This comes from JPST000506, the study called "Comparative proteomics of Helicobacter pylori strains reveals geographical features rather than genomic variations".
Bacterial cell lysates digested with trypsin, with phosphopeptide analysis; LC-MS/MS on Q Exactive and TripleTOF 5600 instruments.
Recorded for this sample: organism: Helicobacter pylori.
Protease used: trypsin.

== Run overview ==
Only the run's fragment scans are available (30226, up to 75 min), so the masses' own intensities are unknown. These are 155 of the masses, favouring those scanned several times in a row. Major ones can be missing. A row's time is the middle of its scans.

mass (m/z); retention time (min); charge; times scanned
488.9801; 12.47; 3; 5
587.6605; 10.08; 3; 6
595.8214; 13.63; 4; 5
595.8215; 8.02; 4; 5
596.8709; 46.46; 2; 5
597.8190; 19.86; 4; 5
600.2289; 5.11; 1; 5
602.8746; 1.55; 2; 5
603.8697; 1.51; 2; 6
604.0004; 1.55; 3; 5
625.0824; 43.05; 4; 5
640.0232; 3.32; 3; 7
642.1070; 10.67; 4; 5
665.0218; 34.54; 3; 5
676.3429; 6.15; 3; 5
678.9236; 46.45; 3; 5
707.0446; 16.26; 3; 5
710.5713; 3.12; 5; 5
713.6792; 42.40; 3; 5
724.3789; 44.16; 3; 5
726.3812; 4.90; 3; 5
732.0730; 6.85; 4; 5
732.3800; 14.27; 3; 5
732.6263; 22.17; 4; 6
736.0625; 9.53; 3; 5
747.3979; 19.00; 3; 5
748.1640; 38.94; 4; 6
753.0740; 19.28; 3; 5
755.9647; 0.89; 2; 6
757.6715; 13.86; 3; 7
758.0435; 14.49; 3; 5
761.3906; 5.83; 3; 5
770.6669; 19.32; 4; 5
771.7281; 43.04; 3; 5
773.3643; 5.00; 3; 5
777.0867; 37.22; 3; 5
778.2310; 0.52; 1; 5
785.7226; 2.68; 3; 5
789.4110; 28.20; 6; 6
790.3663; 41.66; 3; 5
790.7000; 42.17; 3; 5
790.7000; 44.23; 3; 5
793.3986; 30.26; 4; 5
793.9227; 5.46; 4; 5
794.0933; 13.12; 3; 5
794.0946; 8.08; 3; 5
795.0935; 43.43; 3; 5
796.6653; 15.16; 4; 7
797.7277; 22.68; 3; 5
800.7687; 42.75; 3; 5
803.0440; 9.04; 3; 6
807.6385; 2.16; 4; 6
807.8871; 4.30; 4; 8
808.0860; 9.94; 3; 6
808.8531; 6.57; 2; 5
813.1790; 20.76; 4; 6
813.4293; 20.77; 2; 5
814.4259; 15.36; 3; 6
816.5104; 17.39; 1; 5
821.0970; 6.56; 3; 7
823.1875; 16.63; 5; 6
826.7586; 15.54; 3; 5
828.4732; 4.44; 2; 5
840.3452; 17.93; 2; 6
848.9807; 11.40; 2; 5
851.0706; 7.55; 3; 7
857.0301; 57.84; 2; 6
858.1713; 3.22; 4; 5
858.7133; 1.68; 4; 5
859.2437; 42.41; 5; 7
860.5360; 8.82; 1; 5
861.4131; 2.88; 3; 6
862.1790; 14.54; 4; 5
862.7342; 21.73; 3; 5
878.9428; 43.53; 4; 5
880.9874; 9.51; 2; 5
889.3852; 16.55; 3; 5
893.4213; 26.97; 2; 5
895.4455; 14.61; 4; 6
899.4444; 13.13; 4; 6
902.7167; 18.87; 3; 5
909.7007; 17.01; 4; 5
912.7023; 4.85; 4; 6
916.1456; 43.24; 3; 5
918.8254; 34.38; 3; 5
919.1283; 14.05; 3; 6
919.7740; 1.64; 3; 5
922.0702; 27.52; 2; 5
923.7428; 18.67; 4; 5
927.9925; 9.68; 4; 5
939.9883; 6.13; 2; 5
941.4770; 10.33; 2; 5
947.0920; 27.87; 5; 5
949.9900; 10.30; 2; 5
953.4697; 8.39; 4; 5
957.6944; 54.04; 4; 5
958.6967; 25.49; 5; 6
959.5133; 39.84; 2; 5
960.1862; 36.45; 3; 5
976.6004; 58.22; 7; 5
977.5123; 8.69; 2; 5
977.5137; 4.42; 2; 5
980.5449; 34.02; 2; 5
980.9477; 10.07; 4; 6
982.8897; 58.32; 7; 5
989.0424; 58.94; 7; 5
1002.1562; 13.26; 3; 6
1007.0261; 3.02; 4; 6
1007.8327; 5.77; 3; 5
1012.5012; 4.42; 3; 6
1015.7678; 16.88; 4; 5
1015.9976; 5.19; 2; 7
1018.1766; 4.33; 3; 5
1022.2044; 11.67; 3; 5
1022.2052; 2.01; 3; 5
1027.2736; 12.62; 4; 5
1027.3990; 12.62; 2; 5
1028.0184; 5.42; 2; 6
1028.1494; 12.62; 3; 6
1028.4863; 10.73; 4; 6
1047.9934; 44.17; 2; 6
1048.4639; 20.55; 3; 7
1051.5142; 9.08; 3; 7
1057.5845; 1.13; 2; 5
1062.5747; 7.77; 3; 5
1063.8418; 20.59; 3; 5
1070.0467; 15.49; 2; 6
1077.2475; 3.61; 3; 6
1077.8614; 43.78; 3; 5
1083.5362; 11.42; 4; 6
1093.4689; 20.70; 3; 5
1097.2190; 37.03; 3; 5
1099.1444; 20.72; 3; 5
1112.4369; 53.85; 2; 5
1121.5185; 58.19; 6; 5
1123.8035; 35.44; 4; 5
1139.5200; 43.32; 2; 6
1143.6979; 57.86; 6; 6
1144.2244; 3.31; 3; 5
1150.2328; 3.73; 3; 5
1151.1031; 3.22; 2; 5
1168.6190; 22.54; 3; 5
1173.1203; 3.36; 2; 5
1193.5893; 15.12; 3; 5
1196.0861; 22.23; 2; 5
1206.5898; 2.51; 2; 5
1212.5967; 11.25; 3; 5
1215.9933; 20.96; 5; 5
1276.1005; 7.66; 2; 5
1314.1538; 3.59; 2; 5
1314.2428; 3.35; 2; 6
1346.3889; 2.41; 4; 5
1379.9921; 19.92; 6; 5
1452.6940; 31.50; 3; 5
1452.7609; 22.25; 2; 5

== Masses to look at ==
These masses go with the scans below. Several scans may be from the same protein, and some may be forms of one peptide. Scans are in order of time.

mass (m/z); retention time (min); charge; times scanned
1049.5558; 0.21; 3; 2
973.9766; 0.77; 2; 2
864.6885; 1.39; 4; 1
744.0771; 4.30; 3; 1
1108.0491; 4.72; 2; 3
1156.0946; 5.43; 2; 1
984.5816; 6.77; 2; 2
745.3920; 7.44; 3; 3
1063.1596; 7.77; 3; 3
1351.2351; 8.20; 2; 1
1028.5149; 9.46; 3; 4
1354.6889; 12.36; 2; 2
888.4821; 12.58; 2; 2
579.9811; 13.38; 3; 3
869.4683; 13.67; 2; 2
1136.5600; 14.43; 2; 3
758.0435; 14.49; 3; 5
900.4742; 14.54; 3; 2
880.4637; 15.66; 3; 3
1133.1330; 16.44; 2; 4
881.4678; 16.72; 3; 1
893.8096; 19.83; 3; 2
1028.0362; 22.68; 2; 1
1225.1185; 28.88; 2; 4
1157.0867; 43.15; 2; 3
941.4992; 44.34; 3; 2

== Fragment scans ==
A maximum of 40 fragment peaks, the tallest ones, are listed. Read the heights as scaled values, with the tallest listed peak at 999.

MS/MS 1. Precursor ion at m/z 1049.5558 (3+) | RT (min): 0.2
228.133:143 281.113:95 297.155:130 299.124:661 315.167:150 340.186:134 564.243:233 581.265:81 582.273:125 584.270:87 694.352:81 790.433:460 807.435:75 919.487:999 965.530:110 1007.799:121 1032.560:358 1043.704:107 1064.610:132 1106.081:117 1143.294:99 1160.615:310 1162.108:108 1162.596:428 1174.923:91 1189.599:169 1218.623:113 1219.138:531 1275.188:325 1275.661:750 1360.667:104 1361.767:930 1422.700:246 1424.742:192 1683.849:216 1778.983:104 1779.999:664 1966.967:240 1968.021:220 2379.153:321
Peaks accounted for: 790.433 (y7), 919.487 (y8 +E), 1032.560 (y9 +L), 1160.615 (y10 +Q), 1275.661 (y11 +D), 1422.700 (y12 +F), 1683.849 (y14 +NF), 1966.967 (y17 +PSV), 1162.108 (y20++ +IDK), 1218.623 (y21++ +I), 1275.188 (y22++ +L), 1424.742 (y25++ +NNA), 228.133 (b2 +LN), 581.265 (b6-NH3), 694.352 (b7-NH3), 807.435 (b8-NH3), 1106.081 (b20-NH3++)
Likeliest peptide: LNANNALIIDKPSVNFFDQLENTITSVR
Match confidence: probable, 90%
From: Flagellar hook-associated protein FlgL (flgL, A0A7K1NYG8)

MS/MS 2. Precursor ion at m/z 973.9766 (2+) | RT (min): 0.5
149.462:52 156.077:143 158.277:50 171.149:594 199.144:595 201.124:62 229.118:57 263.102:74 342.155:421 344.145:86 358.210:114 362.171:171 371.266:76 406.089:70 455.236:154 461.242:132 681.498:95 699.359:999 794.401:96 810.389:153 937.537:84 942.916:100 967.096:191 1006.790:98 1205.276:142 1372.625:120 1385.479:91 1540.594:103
Peaks accounted for: 156.077 (y1 +H), 342.155 (y2 +W), 455.236 (y3 +L), 699.359 (y5 +PF), 1372.625 (y11), 199.144 (b2 +VV), 461.242 (b4 +FD), 810.389 (y6-H2O), 171.149 (a2), 201.124 (int(DL-CO)), 229.118 (int(DL)), 263.102 (int(FD)), 358.210 (int(PFL)), 362.171 (int(VFD))
Likeliest peptide: VVFDLNDSEVEPFLWH isolated at M+1
Match confidence: probable, 90%
From: a variant or close relative of ABC transporter substrate-binding protein (HG562_07875, A0AAE7TS00)

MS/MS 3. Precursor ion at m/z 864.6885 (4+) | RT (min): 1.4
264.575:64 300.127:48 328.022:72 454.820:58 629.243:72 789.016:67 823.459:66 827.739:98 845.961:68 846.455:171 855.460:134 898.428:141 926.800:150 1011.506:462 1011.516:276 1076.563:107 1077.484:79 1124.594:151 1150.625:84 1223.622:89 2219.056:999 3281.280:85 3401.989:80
Peaks accounted for: 2219.056 (y18), 898.428 (b7), 1011.516 (b8 +I), 1124.594 (b9 +L)
Likeliest peptide: LKEDPEWILIADDEC[Carbamidomethyl]LEKLDQVDWLELK
Match confidence: uncertain, 40%
Close rivals: LKEDPEWLLIADDEC[Carbamidomethyl]LEKLDQVDWLELK (outside chance, 20%)
From: Poly E-rich protein (AM496_02625, A0ABD4B6V6), if the peptide is right

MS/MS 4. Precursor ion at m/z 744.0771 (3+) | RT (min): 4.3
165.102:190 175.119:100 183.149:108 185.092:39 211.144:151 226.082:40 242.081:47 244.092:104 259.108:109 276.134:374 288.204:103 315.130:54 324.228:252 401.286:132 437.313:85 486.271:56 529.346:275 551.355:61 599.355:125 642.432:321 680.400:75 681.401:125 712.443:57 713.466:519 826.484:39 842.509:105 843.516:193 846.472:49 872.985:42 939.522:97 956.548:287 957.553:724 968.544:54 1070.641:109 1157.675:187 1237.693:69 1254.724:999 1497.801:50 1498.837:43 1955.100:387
Peaks accounted for: 175.119 (y1 +R), 288.204 (y2 +L), 401.286 (y3 +I), 529.346 (y4 +Q), 642.432 (y5 +L), 713.466 (y6 +A), 842.509 (y7 +E), 956.548 (y8 +N), 872.985 (y15++), 1955.100 (y17 +PI), 276.134 (b2 +FQ), 486.271 (b4 +PI), 599.355 (b5 +L), 712.443 (b6 +L), 826.484 (b7 +N), 939.522 (y8-NH3), 259.108 (b2-NH3), 183.149 (int(PI-CO)), 185.092 (int(PS)), 211.144 (int(PI)), 226.082 (int(NE-H2O)), 244.092 (int(NE)), 315.130 (int(NEA)), 324.228 (int(PIL)), 437.313 (int(PILL)), 551.355 (int(PILLN))
Likeliest peptide: FQPILLNEPSINEALQILR with a sodium ion in place of a proton (+21.982 Da) (unlocalised)
Match confidence: probable, 90%
From: Chaperone protein ClpB (clpB, P71404)

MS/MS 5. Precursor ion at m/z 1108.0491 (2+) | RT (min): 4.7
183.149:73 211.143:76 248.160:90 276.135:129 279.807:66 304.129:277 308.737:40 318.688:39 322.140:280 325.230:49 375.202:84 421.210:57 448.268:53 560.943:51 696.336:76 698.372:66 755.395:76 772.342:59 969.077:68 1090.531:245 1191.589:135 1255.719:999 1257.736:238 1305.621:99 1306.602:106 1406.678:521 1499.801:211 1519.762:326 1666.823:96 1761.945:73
Peaks accounted for: 248.160 (y2 +TK), 698.372 (y6), 755.395 (y7 +G), 1090.531 (y10 +FST), 1191.589 (y11 +T), 1305.621 (y12 +N), 1406.678 (y13 +T), 1519.762 (y14 +L), 1666.823 (y15 +F), 322.140 (b3 +SSF), 421.210 (b4 +V), 696.336 (b6 +QF), 304.129 (b3-H2O), 276.135 (int(QF)), 375.202 (int(FVQ))
Likeliest peptide: SSFVQFLTNTFSTGSYSLTK
Match confidence: secure, 99%
From: a variant or close relative of Cag pathogenicity island protein (cagA, Q9RF16)

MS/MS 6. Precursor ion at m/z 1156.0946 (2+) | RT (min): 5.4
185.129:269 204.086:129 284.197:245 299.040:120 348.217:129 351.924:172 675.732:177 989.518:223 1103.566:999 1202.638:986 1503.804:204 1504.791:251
Peaks accounted for: 989.518 (y9), 1103.566 (y10 +N), 1202.638 (y11 +V), 1503.804 (y14 +STL), 185.129 (b2 +LA), 284.197 (b3 +V)
Likeliest peptide: LAVFDFDSTLVNAETIESLAR
Match confidence: probable, 90%
From: Phosphoserine phosphatase (serB, A0AAC8SAV0)

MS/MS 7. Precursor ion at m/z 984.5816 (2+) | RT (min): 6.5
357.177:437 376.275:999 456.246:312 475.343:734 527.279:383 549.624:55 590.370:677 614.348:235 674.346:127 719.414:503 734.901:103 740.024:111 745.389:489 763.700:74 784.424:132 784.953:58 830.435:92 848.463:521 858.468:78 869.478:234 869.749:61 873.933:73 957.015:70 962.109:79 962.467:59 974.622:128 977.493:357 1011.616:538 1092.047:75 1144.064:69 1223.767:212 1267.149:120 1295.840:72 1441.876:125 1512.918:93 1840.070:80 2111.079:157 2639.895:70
Peaks accounted for: 614.348 (y6), 1011.616 (y10), 1223.767 (y12 +LV), 1441.876 (y14 +FA), 1512.918 (y15 +A), 357.177 (b3 +[Carbamidomethyl]-DAL), 456.246 (b4 +V), 527.279 (b5 +A), 674.346 (b6 +F), 745.389 (b7 +A), 858.468 (b8 +L)
Likeliest peptide: [Carbamidomethyl]-DALVAFALVGVLKPVVGDK
Match confidence: outside chance, 35%
From: a variant or close relative of D-3-phosphoglycerate dehydrogenase (B0X64_05685, A0A2A6UXH4), if the peptide is right

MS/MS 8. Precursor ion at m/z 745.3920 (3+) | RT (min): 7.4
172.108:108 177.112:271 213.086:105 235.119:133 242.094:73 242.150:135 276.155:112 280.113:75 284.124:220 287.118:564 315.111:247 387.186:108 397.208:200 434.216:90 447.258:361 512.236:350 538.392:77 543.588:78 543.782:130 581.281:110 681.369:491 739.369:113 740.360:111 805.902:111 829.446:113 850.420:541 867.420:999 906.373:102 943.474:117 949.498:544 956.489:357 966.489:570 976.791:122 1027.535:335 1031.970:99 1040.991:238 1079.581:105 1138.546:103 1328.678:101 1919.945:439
Peaks accounted for: 447.258 (y4), 681.369 (y6 +AY), 956.489 (y9 +GAF), 1027.535 (y10 +A), 213.086 (b2 +DP), 284.124 (b3 +A), 397.208 (b4 +I), 512.236 (b5 +D), 739.369 (b7 +LN), 867.420 (b8 +Q), 966.489 (b9 +V), 1079.581 (b10 +L), 1138.546 (y11-NH3), 242.150 (int(LQ))
Likeliest peptide: DPAIDLNQVLQAGAFAYPIAF
Match confidence: secure, 99%
From: Aspartate-semialdehyde dehydrogenase (asd, Q9ZK28)

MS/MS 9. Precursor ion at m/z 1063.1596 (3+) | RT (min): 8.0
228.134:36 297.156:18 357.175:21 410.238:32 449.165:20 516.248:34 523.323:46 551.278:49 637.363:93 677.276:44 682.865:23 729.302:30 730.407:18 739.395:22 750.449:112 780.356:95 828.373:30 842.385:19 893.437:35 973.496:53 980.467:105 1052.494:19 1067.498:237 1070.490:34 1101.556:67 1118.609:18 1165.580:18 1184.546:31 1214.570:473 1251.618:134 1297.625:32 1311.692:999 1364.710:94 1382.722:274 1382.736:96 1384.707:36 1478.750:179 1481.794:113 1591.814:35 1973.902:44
Peaks accounted for: 551.278 (y4), 780.356 (y6 +ND), 893.437 (y7 +L), 980.467 (y8 +S), 1067.498 (y9 +S), 1214.570 (y10 +F), 449.165 (b4), 677.276 (b6 +ID), 1973.902 (b17), 1070.490 (y18-NH3++), 357.175 (int(LEN))
Likeliest peptide: EGDFIDPKEQEESLENIFSSLNDFQEK
Match confidence: probable, 90%
From: TonB C-terminal domain-containing protein (EC574_07625, A0A438ZE24)
Likely co-fragmented peptide: NIPQALIDQLEEGGILVAPIQENNEQVIK (3+, m/z 1062.57): 228.134 (b2), 637.363 (b6), 730.407 (y6), 750.449 (b7), 973.496 (y8), 1101.556 (y9), 1311.692 (y11), 1364.710 (b12), 1382.722 (y12), 1478.750 (b14), 1481.794 (y13)

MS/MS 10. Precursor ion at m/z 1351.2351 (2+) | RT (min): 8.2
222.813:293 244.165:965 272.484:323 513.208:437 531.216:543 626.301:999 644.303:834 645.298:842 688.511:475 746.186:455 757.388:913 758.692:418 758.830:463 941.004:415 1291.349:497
Peaks accounted for: 244.165 (y2 +PK), 645.298 (b6), 757.388 (b14-NH3++)
Likeliest peptide: DVESITDAFLLRLGQFKLYTFPK
Match confidence: uncertain, 45%
From: a variant or close relative of Uncharacterized MscS family protein HP_0415 (HP_0415, O25170), if the peptide is right

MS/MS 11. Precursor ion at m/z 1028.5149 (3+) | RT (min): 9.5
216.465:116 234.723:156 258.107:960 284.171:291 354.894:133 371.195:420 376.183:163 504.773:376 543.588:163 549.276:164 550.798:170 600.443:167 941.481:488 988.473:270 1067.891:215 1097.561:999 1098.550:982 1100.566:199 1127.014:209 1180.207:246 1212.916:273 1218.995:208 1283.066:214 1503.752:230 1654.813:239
Peaks accounted for: 376.183 (y3 +NDK), 941.481 (y8), 1097.561 (y10 +GV), 549.276 (y10++), 1098.550 (y22++), 1100.566 (b9), 550.798 (b9++)
Likeliest peptide: ENRLPDYVIAC[Carbamidomethyl]VGGGSNAIGVFSAFLNDK
Match confidence: uncertain, 60%
From: a variant or close relative of Tryptophan synthase beta chain (trpB, P56142), if the peptide is right

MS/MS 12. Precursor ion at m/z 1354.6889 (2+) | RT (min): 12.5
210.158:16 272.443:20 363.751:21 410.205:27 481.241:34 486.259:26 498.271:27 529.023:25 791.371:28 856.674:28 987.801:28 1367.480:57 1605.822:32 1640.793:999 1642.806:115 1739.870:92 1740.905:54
Peaks accounted for: 791.371 (y7), 1640.793 (y14), 1739.870 (y15 +V), 498.271 (b5), 410.205 (b4-NH3), 481.241 (b5-NH3)
Likeliest peptide: QNAIALESAAVPLAYYLEAMGQQTR
Match confidence: uncertain, 60%
From: Outer membrane protein (B0X56_04675, A0ABD6QX33), if the peptide is right

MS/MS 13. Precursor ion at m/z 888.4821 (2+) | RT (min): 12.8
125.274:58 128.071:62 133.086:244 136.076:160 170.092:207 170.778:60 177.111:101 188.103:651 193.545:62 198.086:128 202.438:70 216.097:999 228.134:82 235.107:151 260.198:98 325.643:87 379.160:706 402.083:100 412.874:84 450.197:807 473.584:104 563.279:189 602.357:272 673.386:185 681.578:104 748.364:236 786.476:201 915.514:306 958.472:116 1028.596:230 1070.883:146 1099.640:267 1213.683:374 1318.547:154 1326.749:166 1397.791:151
Peaks accounted for: 260.198 (y2 +LK), 602.357 (y5 +LND), 673.386 (y6 +A), 786.476 (y7 +L), 915.514 (y8 +E), 1028.596 (y9 +L), 1099.640 (y10 +A), 1213.683 (y11 +N), 1326.749 (y12 +L), 1397.791 (y13 +A), 216.097 (b2 +[Carbamidomethyl]-SA), 379.160 (b3 +Y), 450.197 (b4 +A), 563.279 (b5 +L), 748.364 (b7 +NA), 198.086 (b2-H2O), 188.103 (a2), 228.134 (int(LN)), 235.107 (int(AY)), 136.076 (Y immonium)
Likeliest peptide: [Carbamidomethyl]-SAYALNALELALNDLK
Match confidence: favoured, 75%
From: Alanine--glyoxylate aminotransferase family protein (HG562_03265, A0AAE7TSC4), if the peptide is right

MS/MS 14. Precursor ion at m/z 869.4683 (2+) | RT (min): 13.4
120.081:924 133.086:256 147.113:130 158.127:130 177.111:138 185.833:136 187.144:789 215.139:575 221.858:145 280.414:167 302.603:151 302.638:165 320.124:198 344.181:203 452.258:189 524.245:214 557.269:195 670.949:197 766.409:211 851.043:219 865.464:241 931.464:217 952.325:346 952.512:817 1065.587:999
Peaks accounted for: 147.113 (y1 +K), 766.409 (y6), 952.512 (y8 +SV), 1065.587 (y9 +L), 215.139 (b2 +TI), 344.181 (b3 +E), 187.144 (a2)
Likeliest peptide: TIEDTILSVLNQTYK
Match confidence: secure, 99%
From: Glycosyltransferase (HGK51_00485, A0ABD7CBP6)

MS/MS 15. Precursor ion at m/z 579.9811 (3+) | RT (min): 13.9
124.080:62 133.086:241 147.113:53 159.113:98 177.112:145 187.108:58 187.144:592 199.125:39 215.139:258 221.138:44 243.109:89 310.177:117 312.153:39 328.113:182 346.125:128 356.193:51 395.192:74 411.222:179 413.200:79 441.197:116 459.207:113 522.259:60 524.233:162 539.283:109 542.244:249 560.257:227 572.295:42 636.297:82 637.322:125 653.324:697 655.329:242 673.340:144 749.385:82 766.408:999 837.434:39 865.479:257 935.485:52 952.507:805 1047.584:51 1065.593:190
Same neutral mass as scan 14, in a different charge state. Recurring here: scan 14's b2, y1, y6, y8 and y9.
Peaks accounted for: 147.113 (y1 +K), 310.177 (y2 +Y), 411.222 (y3 +T), 539.283 (y4 +Q), 653.324 (y5 +N), 766.408 (y6 +L), 865.479 (y7 +V), 952.507 (y8 +S), 1065.593 (y9 +L), 215.139 (b2 +TI), 459.207 (b4 +ED), 560.257 (b5 +T), 673.340 (b6 +I), 522.259 (y4-NH3), 636.297 (y5-NH3), 749.385 (y6-NH3), 935.485 (y8-NH3), 1047.584 (y9-H2O), 441.197 (b4-H2O), 542.244 (b5-H2O), 655.329 (b6-H2O), 187.144 (a2), 159.113 (int(SV-CO)), 187.108 (int(SV)), 243.109 (int(NQ)), 328.113 (int(EDT-H2O)), 346.125 (int(EDT)), 356.193 (int(LNQ))
Likeliest peptide: TIEDTILSVLNQTYK
Match confidence: secure, 99%
From: Glycosyltransferase (HGK51_00485, A0ABD7CBP6)

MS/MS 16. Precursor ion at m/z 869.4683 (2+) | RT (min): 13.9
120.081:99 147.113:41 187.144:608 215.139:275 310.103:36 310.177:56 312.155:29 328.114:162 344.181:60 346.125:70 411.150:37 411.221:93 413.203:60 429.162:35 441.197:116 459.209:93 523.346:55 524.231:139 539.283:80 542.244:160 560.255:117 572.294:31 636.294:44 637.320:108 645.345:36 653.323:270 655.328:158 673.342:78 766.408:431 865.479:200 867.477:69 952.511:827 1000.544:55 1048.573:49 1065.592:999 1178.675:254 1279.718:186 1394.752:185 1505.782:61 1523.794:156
Same precursor as scan 14. The peaks in common include scan 14's b2, b3, y1, y6, y8 and y9.
Peaks accounted for: 147.113 (y1 +K), 310.177 (y2 +Y), 411.221 (y3 +T), 539.283 (y4 +Q), 653.323 (y5 +N), 766.408 (y6 +L), 865.479 (y7 +V), 952.511 (y8 +S), 1065.592 (y9 +L), 1178.675 (y10 +I), 1279.718 (y11 +T), 1394.752 (y12 +D), 1523.794 (y13 +E), 215.139 (b2 +TI), 344.181 (b3 +E), 459.209 (b4 +D), 560.255 (b5 +T), 673.342 (b6 +I), 636.294 (y5-NH3), 1048.573 (y9-NH3), 1505.782 (y13-H2O), 441.197 (b4-H2O), 542.244 (b5-H2O), 655.328 (b6-H2O), 187.144 (a2), 645.345 (a6), 328.114 (int(EDT-H2O)), 346.125 (int(EDT))
Likeliest peptide: TIEDTILSVLNQTYK
Match confidence: secure, 99%
From: Glycosyltransferase (HGK51_00485, A0ABD7CBP6)

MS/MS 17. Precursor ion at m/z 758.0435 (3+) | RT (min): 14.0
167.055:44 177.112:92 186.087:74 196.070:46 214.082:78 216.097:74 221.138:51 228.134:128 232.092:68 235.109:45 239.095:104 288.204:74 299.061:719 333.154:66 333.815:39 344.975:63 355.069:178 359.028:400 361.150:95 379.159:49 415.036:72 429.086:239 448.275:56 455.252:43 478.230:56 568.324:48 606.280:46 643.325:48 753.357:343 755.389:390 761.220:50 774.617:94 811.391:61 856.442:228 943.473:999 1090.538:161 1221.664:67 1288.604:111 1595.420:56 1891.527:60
Relative to scan 5, the neutral mass is about 57.03 Da heavier. Shared peaks include that scan's y7 and y10. Shifted by that mass: that scan's b3 to 379.159, b4 to 478.230, b6 to 753.357.
Peaks accounted for: 448.275 (y4), 755.389 (y7 +GSY), 856.442 (y8 +T), 943.473 (y9 +S), 1090.538 (y10 +F), 232.092 (b2 +[Carbamidomethyl]-SS), 379.159 (b3 +F), 478.230 (b4 +V), 606.280 (b5 +Q), 753.357 (b6 +F), 1288.604 (y12-NH3), 214.082 (b2-H2O), 361.150 (b3-H2O), 216.097 (int(TN)), 228.134 (int(VQ)), 235.109 (int(SF))
Likeliest peptide: [Carbamidomethyl]-SSFVQFLTNTFSTGSYSLTK
Match confidence: favoured, 70%
From: a variant or close relative of Cag pathogenicity island protein (cagA, Q9RF16), if the peptide is right

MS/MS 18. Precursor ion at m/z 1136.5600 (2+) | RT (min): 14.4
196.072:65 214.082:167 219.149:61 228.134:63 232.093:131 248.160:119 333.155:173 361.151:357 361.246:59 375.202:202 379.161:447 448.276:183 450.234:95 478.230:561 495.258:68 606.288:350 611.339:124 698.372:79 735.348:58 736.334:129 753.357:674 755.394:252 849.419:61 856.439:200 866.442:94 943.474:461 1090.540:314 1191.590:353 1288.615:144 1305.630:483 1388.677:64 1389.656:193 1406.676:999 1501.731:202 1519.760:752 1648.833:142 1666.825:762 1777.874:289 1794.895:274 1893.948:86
Relative to scan 5, the neutral mass is about 57.02 Da heavier. Shared peaks include scan 5's y6, y7, y10, y11, y12, y13, y14 and y15. Shifted by that mass: that scan's b3 to 379.161, b4 to 478.230, b6 to 753.357.
Peaks accounted for: 248.160 (y2 +TK), 361.246 (y3 +L), 448.276 (y4 +S), 611.339 (y5 +Y), 698.372 (y6 +S), 755.394 (y7 +G), 856.439 (y8 +T), 943.474 (y9 +S), 1090.540 (y10 +F), 1191.590 (y11 +T), 1305.630 (y12 +N), 1406.676 (y13 +T), 1519.760 (y14 +L), 1666.825 (y15 +F), 1794.895 (y16 +Q), 1893.948 (y17 +V), 232.093 (b2 +[Carbamidomethyl]-SS), 379.161 (b3 +F), 478.230 (b4 +V), 606.288 (b5 +Q), 753.357 (b6 +F), 866.442 (b7 +L), 1288.615 (y12-NH3), 1388.677 (y13-H2O), 1389.656 (y13-NH3), 1648.833 (y15-H2O), 1777.874 (y16-NH3), 214.082 (b2-H2O), 361.151 (b3-H2O), 735.348 (b6-H2O), 736.334 (b6-NH3), 849.419 (b7-NH3), 450.234 (a4), 228.134 (int(VQ)), 375.202 (int(FVQ))
Likeliest peptide: [Carbamidomethyl]-SSFVQFLTNTFSTGSYSLTK
Match confidence: favoured, 70%
From: a variant or close relative of Cag pathogenicity island protein (cagA, Q9RF16), if the peptide is right

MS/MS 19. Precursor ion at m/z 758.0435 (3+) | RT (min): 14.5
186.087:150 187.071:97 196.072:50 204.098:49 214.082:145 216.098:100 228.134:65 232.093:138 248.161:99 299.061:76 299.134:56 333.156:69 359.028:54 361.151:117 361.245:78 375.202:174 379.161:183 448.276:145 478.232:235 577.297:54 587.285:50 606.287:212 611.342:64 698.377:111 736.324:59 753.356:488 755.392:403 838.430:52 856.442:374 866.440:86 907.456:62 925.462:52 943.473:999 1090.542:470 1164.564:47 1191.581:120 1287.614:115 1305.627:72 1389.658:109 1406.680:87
Relative to scan 5, this peptide measures about 57.03 Da heavier. Recurring here: that scan's y2, y6, y7, y10, y11, y12 and y13. Moved by the same mass: that scan's b3 to 379.161, b4 to 478.232, b6 to 753.356.
Peaks accounted for: 248.161 (y2 +TK), 361.245 (y3 +L), 448.276 (y4 +S), 611.342 (y5 +Y), 698.377 (y6 +S), 755.392 (y7 +G), 856.442 (y8 +T), 943.473 (y9 +S), 1090.542 (y10 +F), 1191.581 (y11 +T), 1305.627 (y12 +N), 1406.680 (y13 +T), 232.093 (b2 +[Carbamidomethyl]-SS), 379.161 (b3 +F), 478.232 (b4 +V), 606.287 (b5 +Q), 753.356 (b6 +F), 866.440 (b7 +L), 838.430 (y8-H2O), 925.462 (y9-H2O), 1287.614 (y12-H2O), 1389.658 (y13-NH3), 214.082 (b2-H2O), 361.151 (b3-H2O), 736.324 (b6-NH3), 1164.564 (b10-H2O), 204.098 (a2), 216.098 (int(TN)), 228.134 (int(VQ)), 375.202 (int(FVQ))
Likeliest peptide: [Carbamidomethyl]-SSFVQFLTNTFSTGSYSLTK
Match confidence: favoured, 75%
From: a variant or close relative of Cag pathogenicity island protein (cagA, Q9RF16), if the peptide is right

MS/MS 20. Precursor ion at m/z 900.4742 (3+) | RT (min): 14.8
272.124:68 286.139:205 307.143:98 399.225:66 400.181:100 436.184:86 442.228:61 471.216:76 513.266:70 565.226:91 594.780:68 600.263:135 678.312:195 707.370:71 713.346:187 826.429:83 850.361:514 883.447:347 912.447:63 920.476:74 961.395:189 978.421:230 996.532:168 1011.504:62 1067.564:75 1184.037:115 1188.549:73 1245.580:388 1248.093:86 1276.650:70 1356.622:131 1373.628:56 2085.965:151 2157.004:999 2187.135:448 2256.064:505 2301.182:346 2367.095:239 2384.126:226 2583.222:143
Peaks accounted for: 707.370 (y6), 920.476 (y8 +NV), 1276.650 (y11 +ENL), 2187.135 (y18), 2301.182 (y19 +N), 286.139 (b3 +DLG), 399.225 (b4 +I), 513.266 (b5 +N)
Likeliest peptide: DLGINPEWISK[Carbamidomethyl]IENLNVALNDFK
Match confidence: outside chance, 20%
Close rivals: DLGINPE[Carbamidomethyl]WISKIENLNVALNDFK (outside chance, 15%)
From: a variant or close relative of Cag pathogenicity island protein (cagA, Q9RF16), if the peptide is right

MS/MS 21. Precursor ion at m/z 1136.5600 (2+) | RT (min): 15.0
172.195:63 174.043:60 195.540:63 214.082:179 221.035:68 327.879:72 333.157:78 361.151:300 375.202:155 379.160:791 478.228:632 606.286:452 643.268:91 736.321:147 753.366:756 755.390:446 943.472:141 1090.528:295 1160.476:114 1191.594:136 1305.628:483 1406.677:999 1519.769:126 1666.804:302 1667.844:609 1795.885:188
Relative to scan 5, the neutral mass is about 57.02 Da heavier. Recurring here: scan 5's y7, y10, y11, y12, y13 and y14. Moved by the same mass: that scan's b3 to 379.160, b4 to 478.228.
Peaks accounted for: 755.390 (y7), 943.472 (y9 +ST), 1090.528 (y10 +F), 1191.594 (y11 +T), 1305.628 (y12 +N), 1406.677 (y13 +T), 1519.769 (y14 +L), 379.160 (b3 +[Carbamidomethyl]-SSF), 478.228 (b4 +V), 606.286 (b5 +Q), 214.082 (b2-H2O), 361.151 (b3-H2O), 736.321 (b6-NH3), 375.202 (int(FVQ))
Likeliest peptide: [Carbamidomethyl]-SSFVQFLTNTFSTGSYSLTK
Match confidence: favoured, 75%
From: a variant or close relative of Cag pathogenicity island protein (cagA, Q9RF16), if the peptide is right

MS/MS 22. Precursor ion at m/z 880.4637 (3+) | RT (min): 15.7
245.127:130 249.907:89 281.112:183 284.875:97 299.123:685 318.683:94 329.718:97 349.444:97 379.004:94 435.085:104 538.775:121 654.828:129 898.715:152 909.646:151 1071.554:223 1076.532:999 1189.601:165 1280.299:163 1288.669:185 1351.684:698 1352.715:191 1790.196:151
Peaks accounted for: 1351.684 (y11), 1076.532 (b9), 538.775 (b9++), 1189.601 (b10 +I), 1288.669 (b11 +V), 245.127 (int(PF))
Likeliest peptide: [Carbamidomethyl]-LRESGIYAEIVPFFESIENIQK
Match confidence: outside chance, 20%
Close rivals: LRESGIYAE[Carbamidomethyl]IVPFFESIENIQK (outside chance, 5%); LRE[Carbamidomethyl]SGIYAEIVPFFESIENIQK (outside chance, 5%)
From: GMP synthase [glutamine-hydrolyzing] (guaA, A0A7K1P1P9), if the peptide is right

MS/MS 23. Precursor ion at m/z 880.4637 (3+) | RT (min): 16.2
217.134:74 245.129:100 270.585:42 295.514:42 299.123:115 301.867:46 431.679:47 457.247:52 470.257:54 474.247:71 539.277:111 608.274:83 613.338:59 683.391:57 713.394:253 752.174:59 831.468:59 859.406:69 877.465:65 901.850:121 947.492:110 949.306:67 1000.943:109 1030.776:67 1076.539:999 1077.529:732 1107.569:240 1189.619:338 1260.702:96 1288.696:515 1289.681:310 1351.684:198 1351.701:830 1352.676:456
Peaks accounted for: 831.468 (y7), 1107.569 (y9 +FE), 1351.684 (y11 +PF), 713.394 (b6), 947.492 (b8 +YA), 474.247 (b8++), 1076.539 (b9 +E), 1189.619 (b10 +I), 1288.696 (b11 +V), 613.338 (y5-H2O), 1260.702 (a11), 217.134 (int(PF-CO)), 245.129 (int(PF)), 608.274 (int(PFFES))
Likeliest peptide: [Carbamidomethyl]-LRESGIYAEIVPFFESIENIQK
Match confidence: outside chance, 20%
Close rivals: LRE[Carbamidomethyl]SGIYAEIVPFFESIENIQK (outside chance, 10%)
From: GMP synthase [glutamine-hydrolyzing] (guaA, A0A7K1P1P9), if the peptide is right

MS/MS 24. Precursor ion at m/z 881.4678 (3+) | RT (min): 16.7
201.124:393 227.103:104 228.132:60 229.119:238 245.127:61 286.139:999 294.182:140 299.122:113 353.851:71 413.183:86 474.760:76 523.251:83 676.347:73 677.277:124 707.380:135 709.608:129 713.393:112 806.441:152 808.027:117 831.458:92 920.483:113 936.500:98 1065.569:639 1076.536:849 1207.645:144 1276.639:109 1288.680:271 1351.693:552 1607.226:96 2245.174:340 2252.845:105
Peaks accounted for: 294.182 (y2 +FK), 523.251 (y4 +ND), 707.380 (y6 +AL), 806.441 (y7 +V), 920.483 (y8 +N), 1276.639 (y11 +ENL), 1065.569 (y18++), 1207.645 (y21++ +GIN), 229.119 (b2 +DL), 286.139 (b3 +G), 201.124 (a2), 227.103 (int(PE)), 413.183 (int(PEW))
Likeliest peptide: DLGINPEWISKIENLNVALNDFK
Match confidence: probable, 90%
From: a variant or close relative of Cag pathogenicity island protein (cagA, Q9RF16)

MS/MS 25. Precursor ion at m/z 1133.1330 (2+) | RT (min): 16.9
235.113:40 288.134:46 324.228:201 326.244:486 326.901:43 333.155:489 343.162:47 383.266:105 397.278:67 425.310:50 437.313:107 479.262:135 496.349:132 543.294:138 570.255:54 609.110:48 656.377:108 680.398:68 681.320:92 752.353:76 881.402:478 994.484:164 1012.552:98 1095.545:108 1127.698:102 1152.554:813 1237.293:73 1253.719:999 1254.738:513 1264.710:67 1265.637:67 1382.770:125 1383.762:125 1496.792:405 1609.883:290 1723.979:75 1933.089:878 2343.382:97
Peaks accounted for: 1253.719 (y11), 1382.770 (y12 +E), 1496.792 (y13 +N), 1609.883 (y14 +L), 1933.089 (y17 +PIL), 333.155 (b2 +[Carbamidomethyl]-FQ), 543.294 (b4 +PI), 656.377 (b5 +L), 1012.552 (b8 +LNE), 324.228 (int(PIL)), 437.313 (int(PILL)), 680.398 (int(PILLNE)), 1383.762 (y12 M+1)
Likeliest peptide: [Carbamidomethyl]-FQPILLNEPSINEALQILR
Match confidence: outside chance, 30%
From: Chaperone protein ClpB (clpB, P71404), if the peptide is right

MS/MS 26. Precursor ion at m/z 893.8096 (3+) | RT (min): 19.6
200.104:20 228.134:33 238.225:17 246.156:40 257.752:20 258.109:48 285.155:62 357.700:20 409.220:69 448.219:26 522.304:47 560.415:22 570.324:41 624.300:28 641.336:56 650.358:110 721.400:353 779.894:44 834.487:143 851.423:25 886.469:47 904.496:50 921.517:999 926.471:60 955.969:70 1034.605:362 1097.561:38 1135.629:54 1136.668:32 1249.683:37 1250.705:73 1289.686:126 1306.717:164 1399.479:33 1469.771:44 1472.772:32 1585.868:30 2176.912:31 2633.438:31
Peaks accounted for: 246.156 (y2 +AR), 409.220 (y3 +Y), 522.304 (y4 +L), 650.358 (y5 +Q), 721.400 (y6 +A), 834.487 (y7 +L), 921.517 (y8 +S), 1034.605 (y9 +I), 1135.629 (y10 +T), 1249.683 (y11 +N), 1306.717 (y12 +G), 1469.771 (y13 +Y), 285.155 (b3 +GVQ), 641.336 (b6 +ENL), 1097.561 (b11), 904.496 (y8-NH3), 1289.686 (y12-NH3), 624.300 (b6-NH3), 200.104 (int(AQ)), 228.134 (int(VQ)), 258.109 (int(QE)), 448.219 (int(LYGN))
Likeliest peptide: GVQENLNSALALYGNTISLAQLYAR
Match confidence: secure, 99%
From: a variant or close relative of 3-methyladenine DNA glycosylase (AA973_03585, A0A1A9HAV0)

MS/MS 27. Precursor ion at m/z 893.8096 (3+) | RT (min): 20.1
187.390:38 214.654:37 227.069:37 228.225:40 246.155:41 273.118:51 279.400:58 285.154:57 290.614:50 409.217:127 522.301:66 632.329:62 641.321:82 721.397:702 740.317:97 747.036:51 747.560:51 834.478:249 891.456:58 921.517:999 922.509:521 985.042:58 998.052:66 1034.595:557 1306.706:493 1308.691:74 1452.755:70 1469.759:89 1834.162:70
The same precursor as scan 26. Recurring here: scan 26's y3, y4, y6, y7, y8, y9, y12 and y13.
Peaks accounted for: 246.155 (y2 +AR), 409.217 (y3 +Y), 522.301 (y4 +L), 721.397 (y6 +AQ), 834.478 (y7 +L), 921.517 (y8 +S), 1034.595 (y9 +I), 1306.706 (y12 +GNT), 1469.759 (y13 +Y), 285.154 (b3 +GVQ), 641.321 (b6 +ENL), 273.118 (int(NSA))
Likeliest peptide: GVQENLNSALALYGNTISLAQLYAR
Match confidence: probable, 90%
From: a variant or close relative of 3-methyladenine DNA glycosylase (AA973_03585, A0A1A9HAV0)

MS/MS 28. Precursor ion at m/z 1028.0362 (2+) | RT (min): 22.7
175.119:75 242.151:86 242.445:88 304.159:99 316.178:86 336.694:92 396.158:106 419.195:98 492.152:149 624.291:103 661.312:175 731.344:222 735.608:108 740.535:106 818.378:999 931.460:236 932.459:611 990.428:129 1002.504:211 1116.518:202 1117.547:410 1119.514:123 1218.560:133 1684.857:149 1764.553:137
Peaks accounted for: 175.119 (y1 +R), 304.159 (y2 +E), 419.195 (y3 +D), 990.428 (y8), 1218.560 (y10 +VE), 242.151 (b2 +QL)
Likeliest peptide: QLQLIQLVEVLEDDDER
Match confidence: probable, 90%
From: Transcription termination/antitermination protein NusA (nusA, Q9ZJA6)

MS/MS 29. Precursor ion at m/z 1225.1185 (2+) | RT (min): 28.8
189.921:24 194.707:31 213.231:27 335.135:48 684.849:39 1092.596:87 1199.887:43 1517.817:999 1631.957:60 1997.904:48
Peaks accounted for: 1092.596 (y10), 1517.817 (y14), 335.135 (b3 +NYG)
Likeliest peptide: NYGAYSYLPQSIEGFLSLEGLK
Match confidence: uncertain, 60%
From: Demethylmenaquinone methyltransferase (ubiE, A0AAD1D9T5), if the peptide is right

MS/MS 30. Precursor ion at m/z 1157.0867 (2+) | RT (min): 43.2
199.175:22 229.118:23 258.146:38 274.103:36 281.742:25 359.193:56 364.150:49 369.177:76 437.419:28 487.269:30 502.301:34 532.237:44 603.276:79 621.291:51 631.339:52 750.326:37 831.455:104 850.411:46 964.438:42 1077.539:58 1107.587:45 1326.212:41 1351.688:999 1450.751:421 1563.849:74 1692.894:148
Peaks accounted for: 502.301 (y4), 631.339 (y5 +E), 831.455 (y7 +SI), 1107.587 (y9 +FE), 1351.688 (y11 +PF), 1450.751 (y12 +V), 1563.849 (y13 +I), 1692.894 (y14 +E), 274.103 (b3 +ESG), 621.291 (b6 +IYA), 750.326 (b7 +E), 258.146 (y2-NH3), 369.177 (b4-H2O), 532.237 (b5-H2O), 603.276 (b6-H2O), 364.150 (int(YAE))
Likeliest peptide: ESGIYAEIVPFFESIENIQK
Match confidence: probable, 90%
From: GMP synthase [glutamine-hydrolyzing] (guaA, A0A7K1P1P9)

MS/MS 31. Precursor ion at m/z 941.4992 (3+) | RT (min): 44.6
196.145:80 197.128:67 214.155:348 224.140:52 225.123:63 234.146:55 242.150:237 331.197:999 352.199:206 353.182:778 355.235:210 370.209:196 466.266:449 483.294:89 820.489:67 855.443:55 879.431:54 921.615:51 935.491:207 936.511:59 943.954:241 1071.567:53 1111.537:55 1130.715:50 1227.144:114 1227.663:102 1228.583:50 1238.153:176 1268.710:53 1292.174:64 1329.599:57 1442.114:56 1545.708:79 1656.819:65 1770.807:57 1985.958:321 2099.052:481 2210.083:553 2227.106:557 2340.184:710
Against scan 28, the neutral mass is about 767.42 Da heavier. Recurring here: scan 28's b2. Shifted by that mass: that scan's y2 to 1071.567 (y9 here), y10 to 1985.958 (y17 here).
Peaks accounted for: 234.146 (y2 +SK), 331.197 (y3 +P), 1071.567 (y9), 1545.708 (y13), 879.431 (y15++ +VL), 943.954 (y16++ +E), 1985.958 (y17 +V), 2099.052 (y18 +L), 2227.106 (y19 +Q), 2340.184 (y20 +I), 1227.144 (y21++ +L), 242.150 (b2 +QL), 370.209 (b3 +Q), 483.294 (b4 +L), 2210.083 (y19-NH3), 224.140 (b2-H2O), 225.123 (b2-NH3), 352.199 (b3-H2O), 353.182 (b3-NH3), 466.266 (b4-NH3), 820.489 (b7-NH3), 214.155 (a2), 935.491 (prec-H2O+++), 355.235 (int(LQL))
Likeliest peptide: QLQLIQLVEVLEDDDERLINDPSK
Match confidence: secure, 99%
From: a variant or close relative of Transcription termination/antitermination protein NusA (nusA, Q9ZJA6)

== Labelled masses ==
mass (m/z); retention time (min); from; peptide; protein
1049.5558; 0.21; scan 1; LNANNALIIDKPSVNFFDQLENTITSVR; flgL
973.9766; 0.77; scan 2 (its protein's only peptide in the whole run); VVFDLNDSEVEPFLWH isolated at M+1; a variant or close relative of ABC transporter substrate-binding protein (A0AAE7TS00) (rests on one peptide)
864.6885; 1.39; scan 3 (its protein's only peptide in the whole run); LKEDPEWILIADDEC[Carbamidomethyl]LEKLDQVDWLELK (only a guess); Poly E-rich protein (A0ABD4B6V6), if the peptide is right (rests on one peptide)
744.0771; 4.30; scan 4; FQPILLNEPSINEALQILR with a sodium ion in place of a proton (+21.982 Da) (unlocalised); clpB
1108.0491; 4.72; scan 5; SSFVQFLTNTFSTGSYSLTK; a variant or close relative of cagA
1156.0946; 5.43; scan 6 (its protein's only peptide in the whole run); LAVFDFDSTLVNAETIESLAR; serB (rests on one peptide)
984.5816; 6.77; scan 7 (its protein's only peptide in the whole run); [Carbamidomethyl]-DALVAFALVGVLKPVVGDK (only a guess); a variant or close relative of D-3-phosphoglycerate dehydrogenase (A0A2A6UXH4), if the peptide is right (rests on one peptide)
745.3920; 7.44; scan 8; DPAIDLNQVLQAGAFAYPIAF; asd
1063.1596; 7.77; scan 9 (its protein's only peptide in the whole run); EGDFIDPKEQEESLENIFSSLNDFQEK; TonB C-terminal domain-containing protein (A0A438ZE24) (rests on one peptide)
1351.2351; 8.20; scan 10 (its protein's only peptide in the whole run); DVESITDAFLLRLGQFKLYTFPK (only a guess); a variant or close relative of HP_0415, if the peptide is right (rests on one peptide)
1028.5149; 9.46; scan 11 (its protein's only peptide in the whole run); ENRLPDYVIAC[Carbamidomethyl]VGGGSNAIGVFSAFLNDK (uncertain); a variant or close relative of trpB, if the peptide is right (rests on one peptide)
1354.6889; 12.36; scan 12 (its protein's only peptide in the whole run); QNAIALESAAVPLAYYLEAMGQQTR (uncertain); Outer membrane protein (A0ABD6QX33), if the peptide is right (rests on one peptide)
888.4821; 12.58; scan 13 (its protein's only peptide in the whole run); [Carbamidomethyl]-SAYALNALELALNDLK (uncertain); Alanine--glyoxylate aminotransferase family protein (A0AAE7TSC4), if the peptide is right (rests on one peptide)
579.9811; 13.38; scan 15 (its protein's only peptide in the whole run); TIEDTILSVLNQTYK; Glycosyltransferase (A0ABD7CBP6) (rests on one peptide)
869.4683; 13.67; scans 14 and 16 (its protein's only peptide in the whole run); TIEDTILSVLNQTYK; Glycosyltransferase (A0ABD7CBP6) (rests on one peptide)
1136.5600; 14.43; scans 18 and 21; [Carbamidomethyl]-SSFVQFLTNTFSTGSYSLTK (uncertain); a variant or close relative of cagA, if the peptide is right
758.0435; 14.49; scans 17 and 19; [Carbamidomethyl]-SSFVQFLTNTFSTGSYSLTK (uncertain); a variant or close relative of cagA, if the peptide is right
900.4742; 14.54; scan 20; DLGINPEWISK[Carbamidomethyl]IENLNVALNDFK (only a guess); a variant or close relative of cagA, if the peptide is right
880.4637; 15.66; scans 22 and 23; [Carbamidomethyl]-LRESGIYAEIVPFFESIENIQK (only a guess); guaA, if the peptide is right
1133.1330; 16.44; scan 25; [Carbamidomethyl]-FQPILLNEPSINEALQILR (only a guess); clpB, if the peptide is right
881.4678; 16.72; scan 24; DLGINPEWISKIENLNVALNDFK; a variant or close relative of cagA
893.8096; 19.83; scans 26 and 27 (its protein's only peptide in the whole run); GVQENLNSALALYGNTISLAQLYAR; a variant or close relative of 3-methyladenine DNA glycosylase (A0A1A9HAV0) (rests on one peptide)
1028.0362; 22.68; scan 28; QLQLIQLVEVLEDDDER; nusA
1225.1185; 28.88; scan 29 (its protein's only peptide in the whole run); NYGAYSYLPQSIEGFLSLEGLK (uncertain); ubiE, if the peptide is right (rests on one peptide)
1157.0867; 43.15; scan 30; ESGIYAEIVPFFESIENIQK; guaA
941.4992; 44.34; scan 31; QLQLIQLVEVLEDDDERLINDPSK; a variant or close relative of nusA

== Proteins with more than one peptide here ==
- Scans 5 and 24: 2 peptides of Cag pathogenicity island protein (cagA, Q9RF16) or of its close relatives. Scans 17, 18, 19, 20 and 21 may belong here too.
- Scans 28 and 31: 2 peptides of Transcription termination/antitermination protein NusA (nusA, Q9ZJA6) or of its close relatives.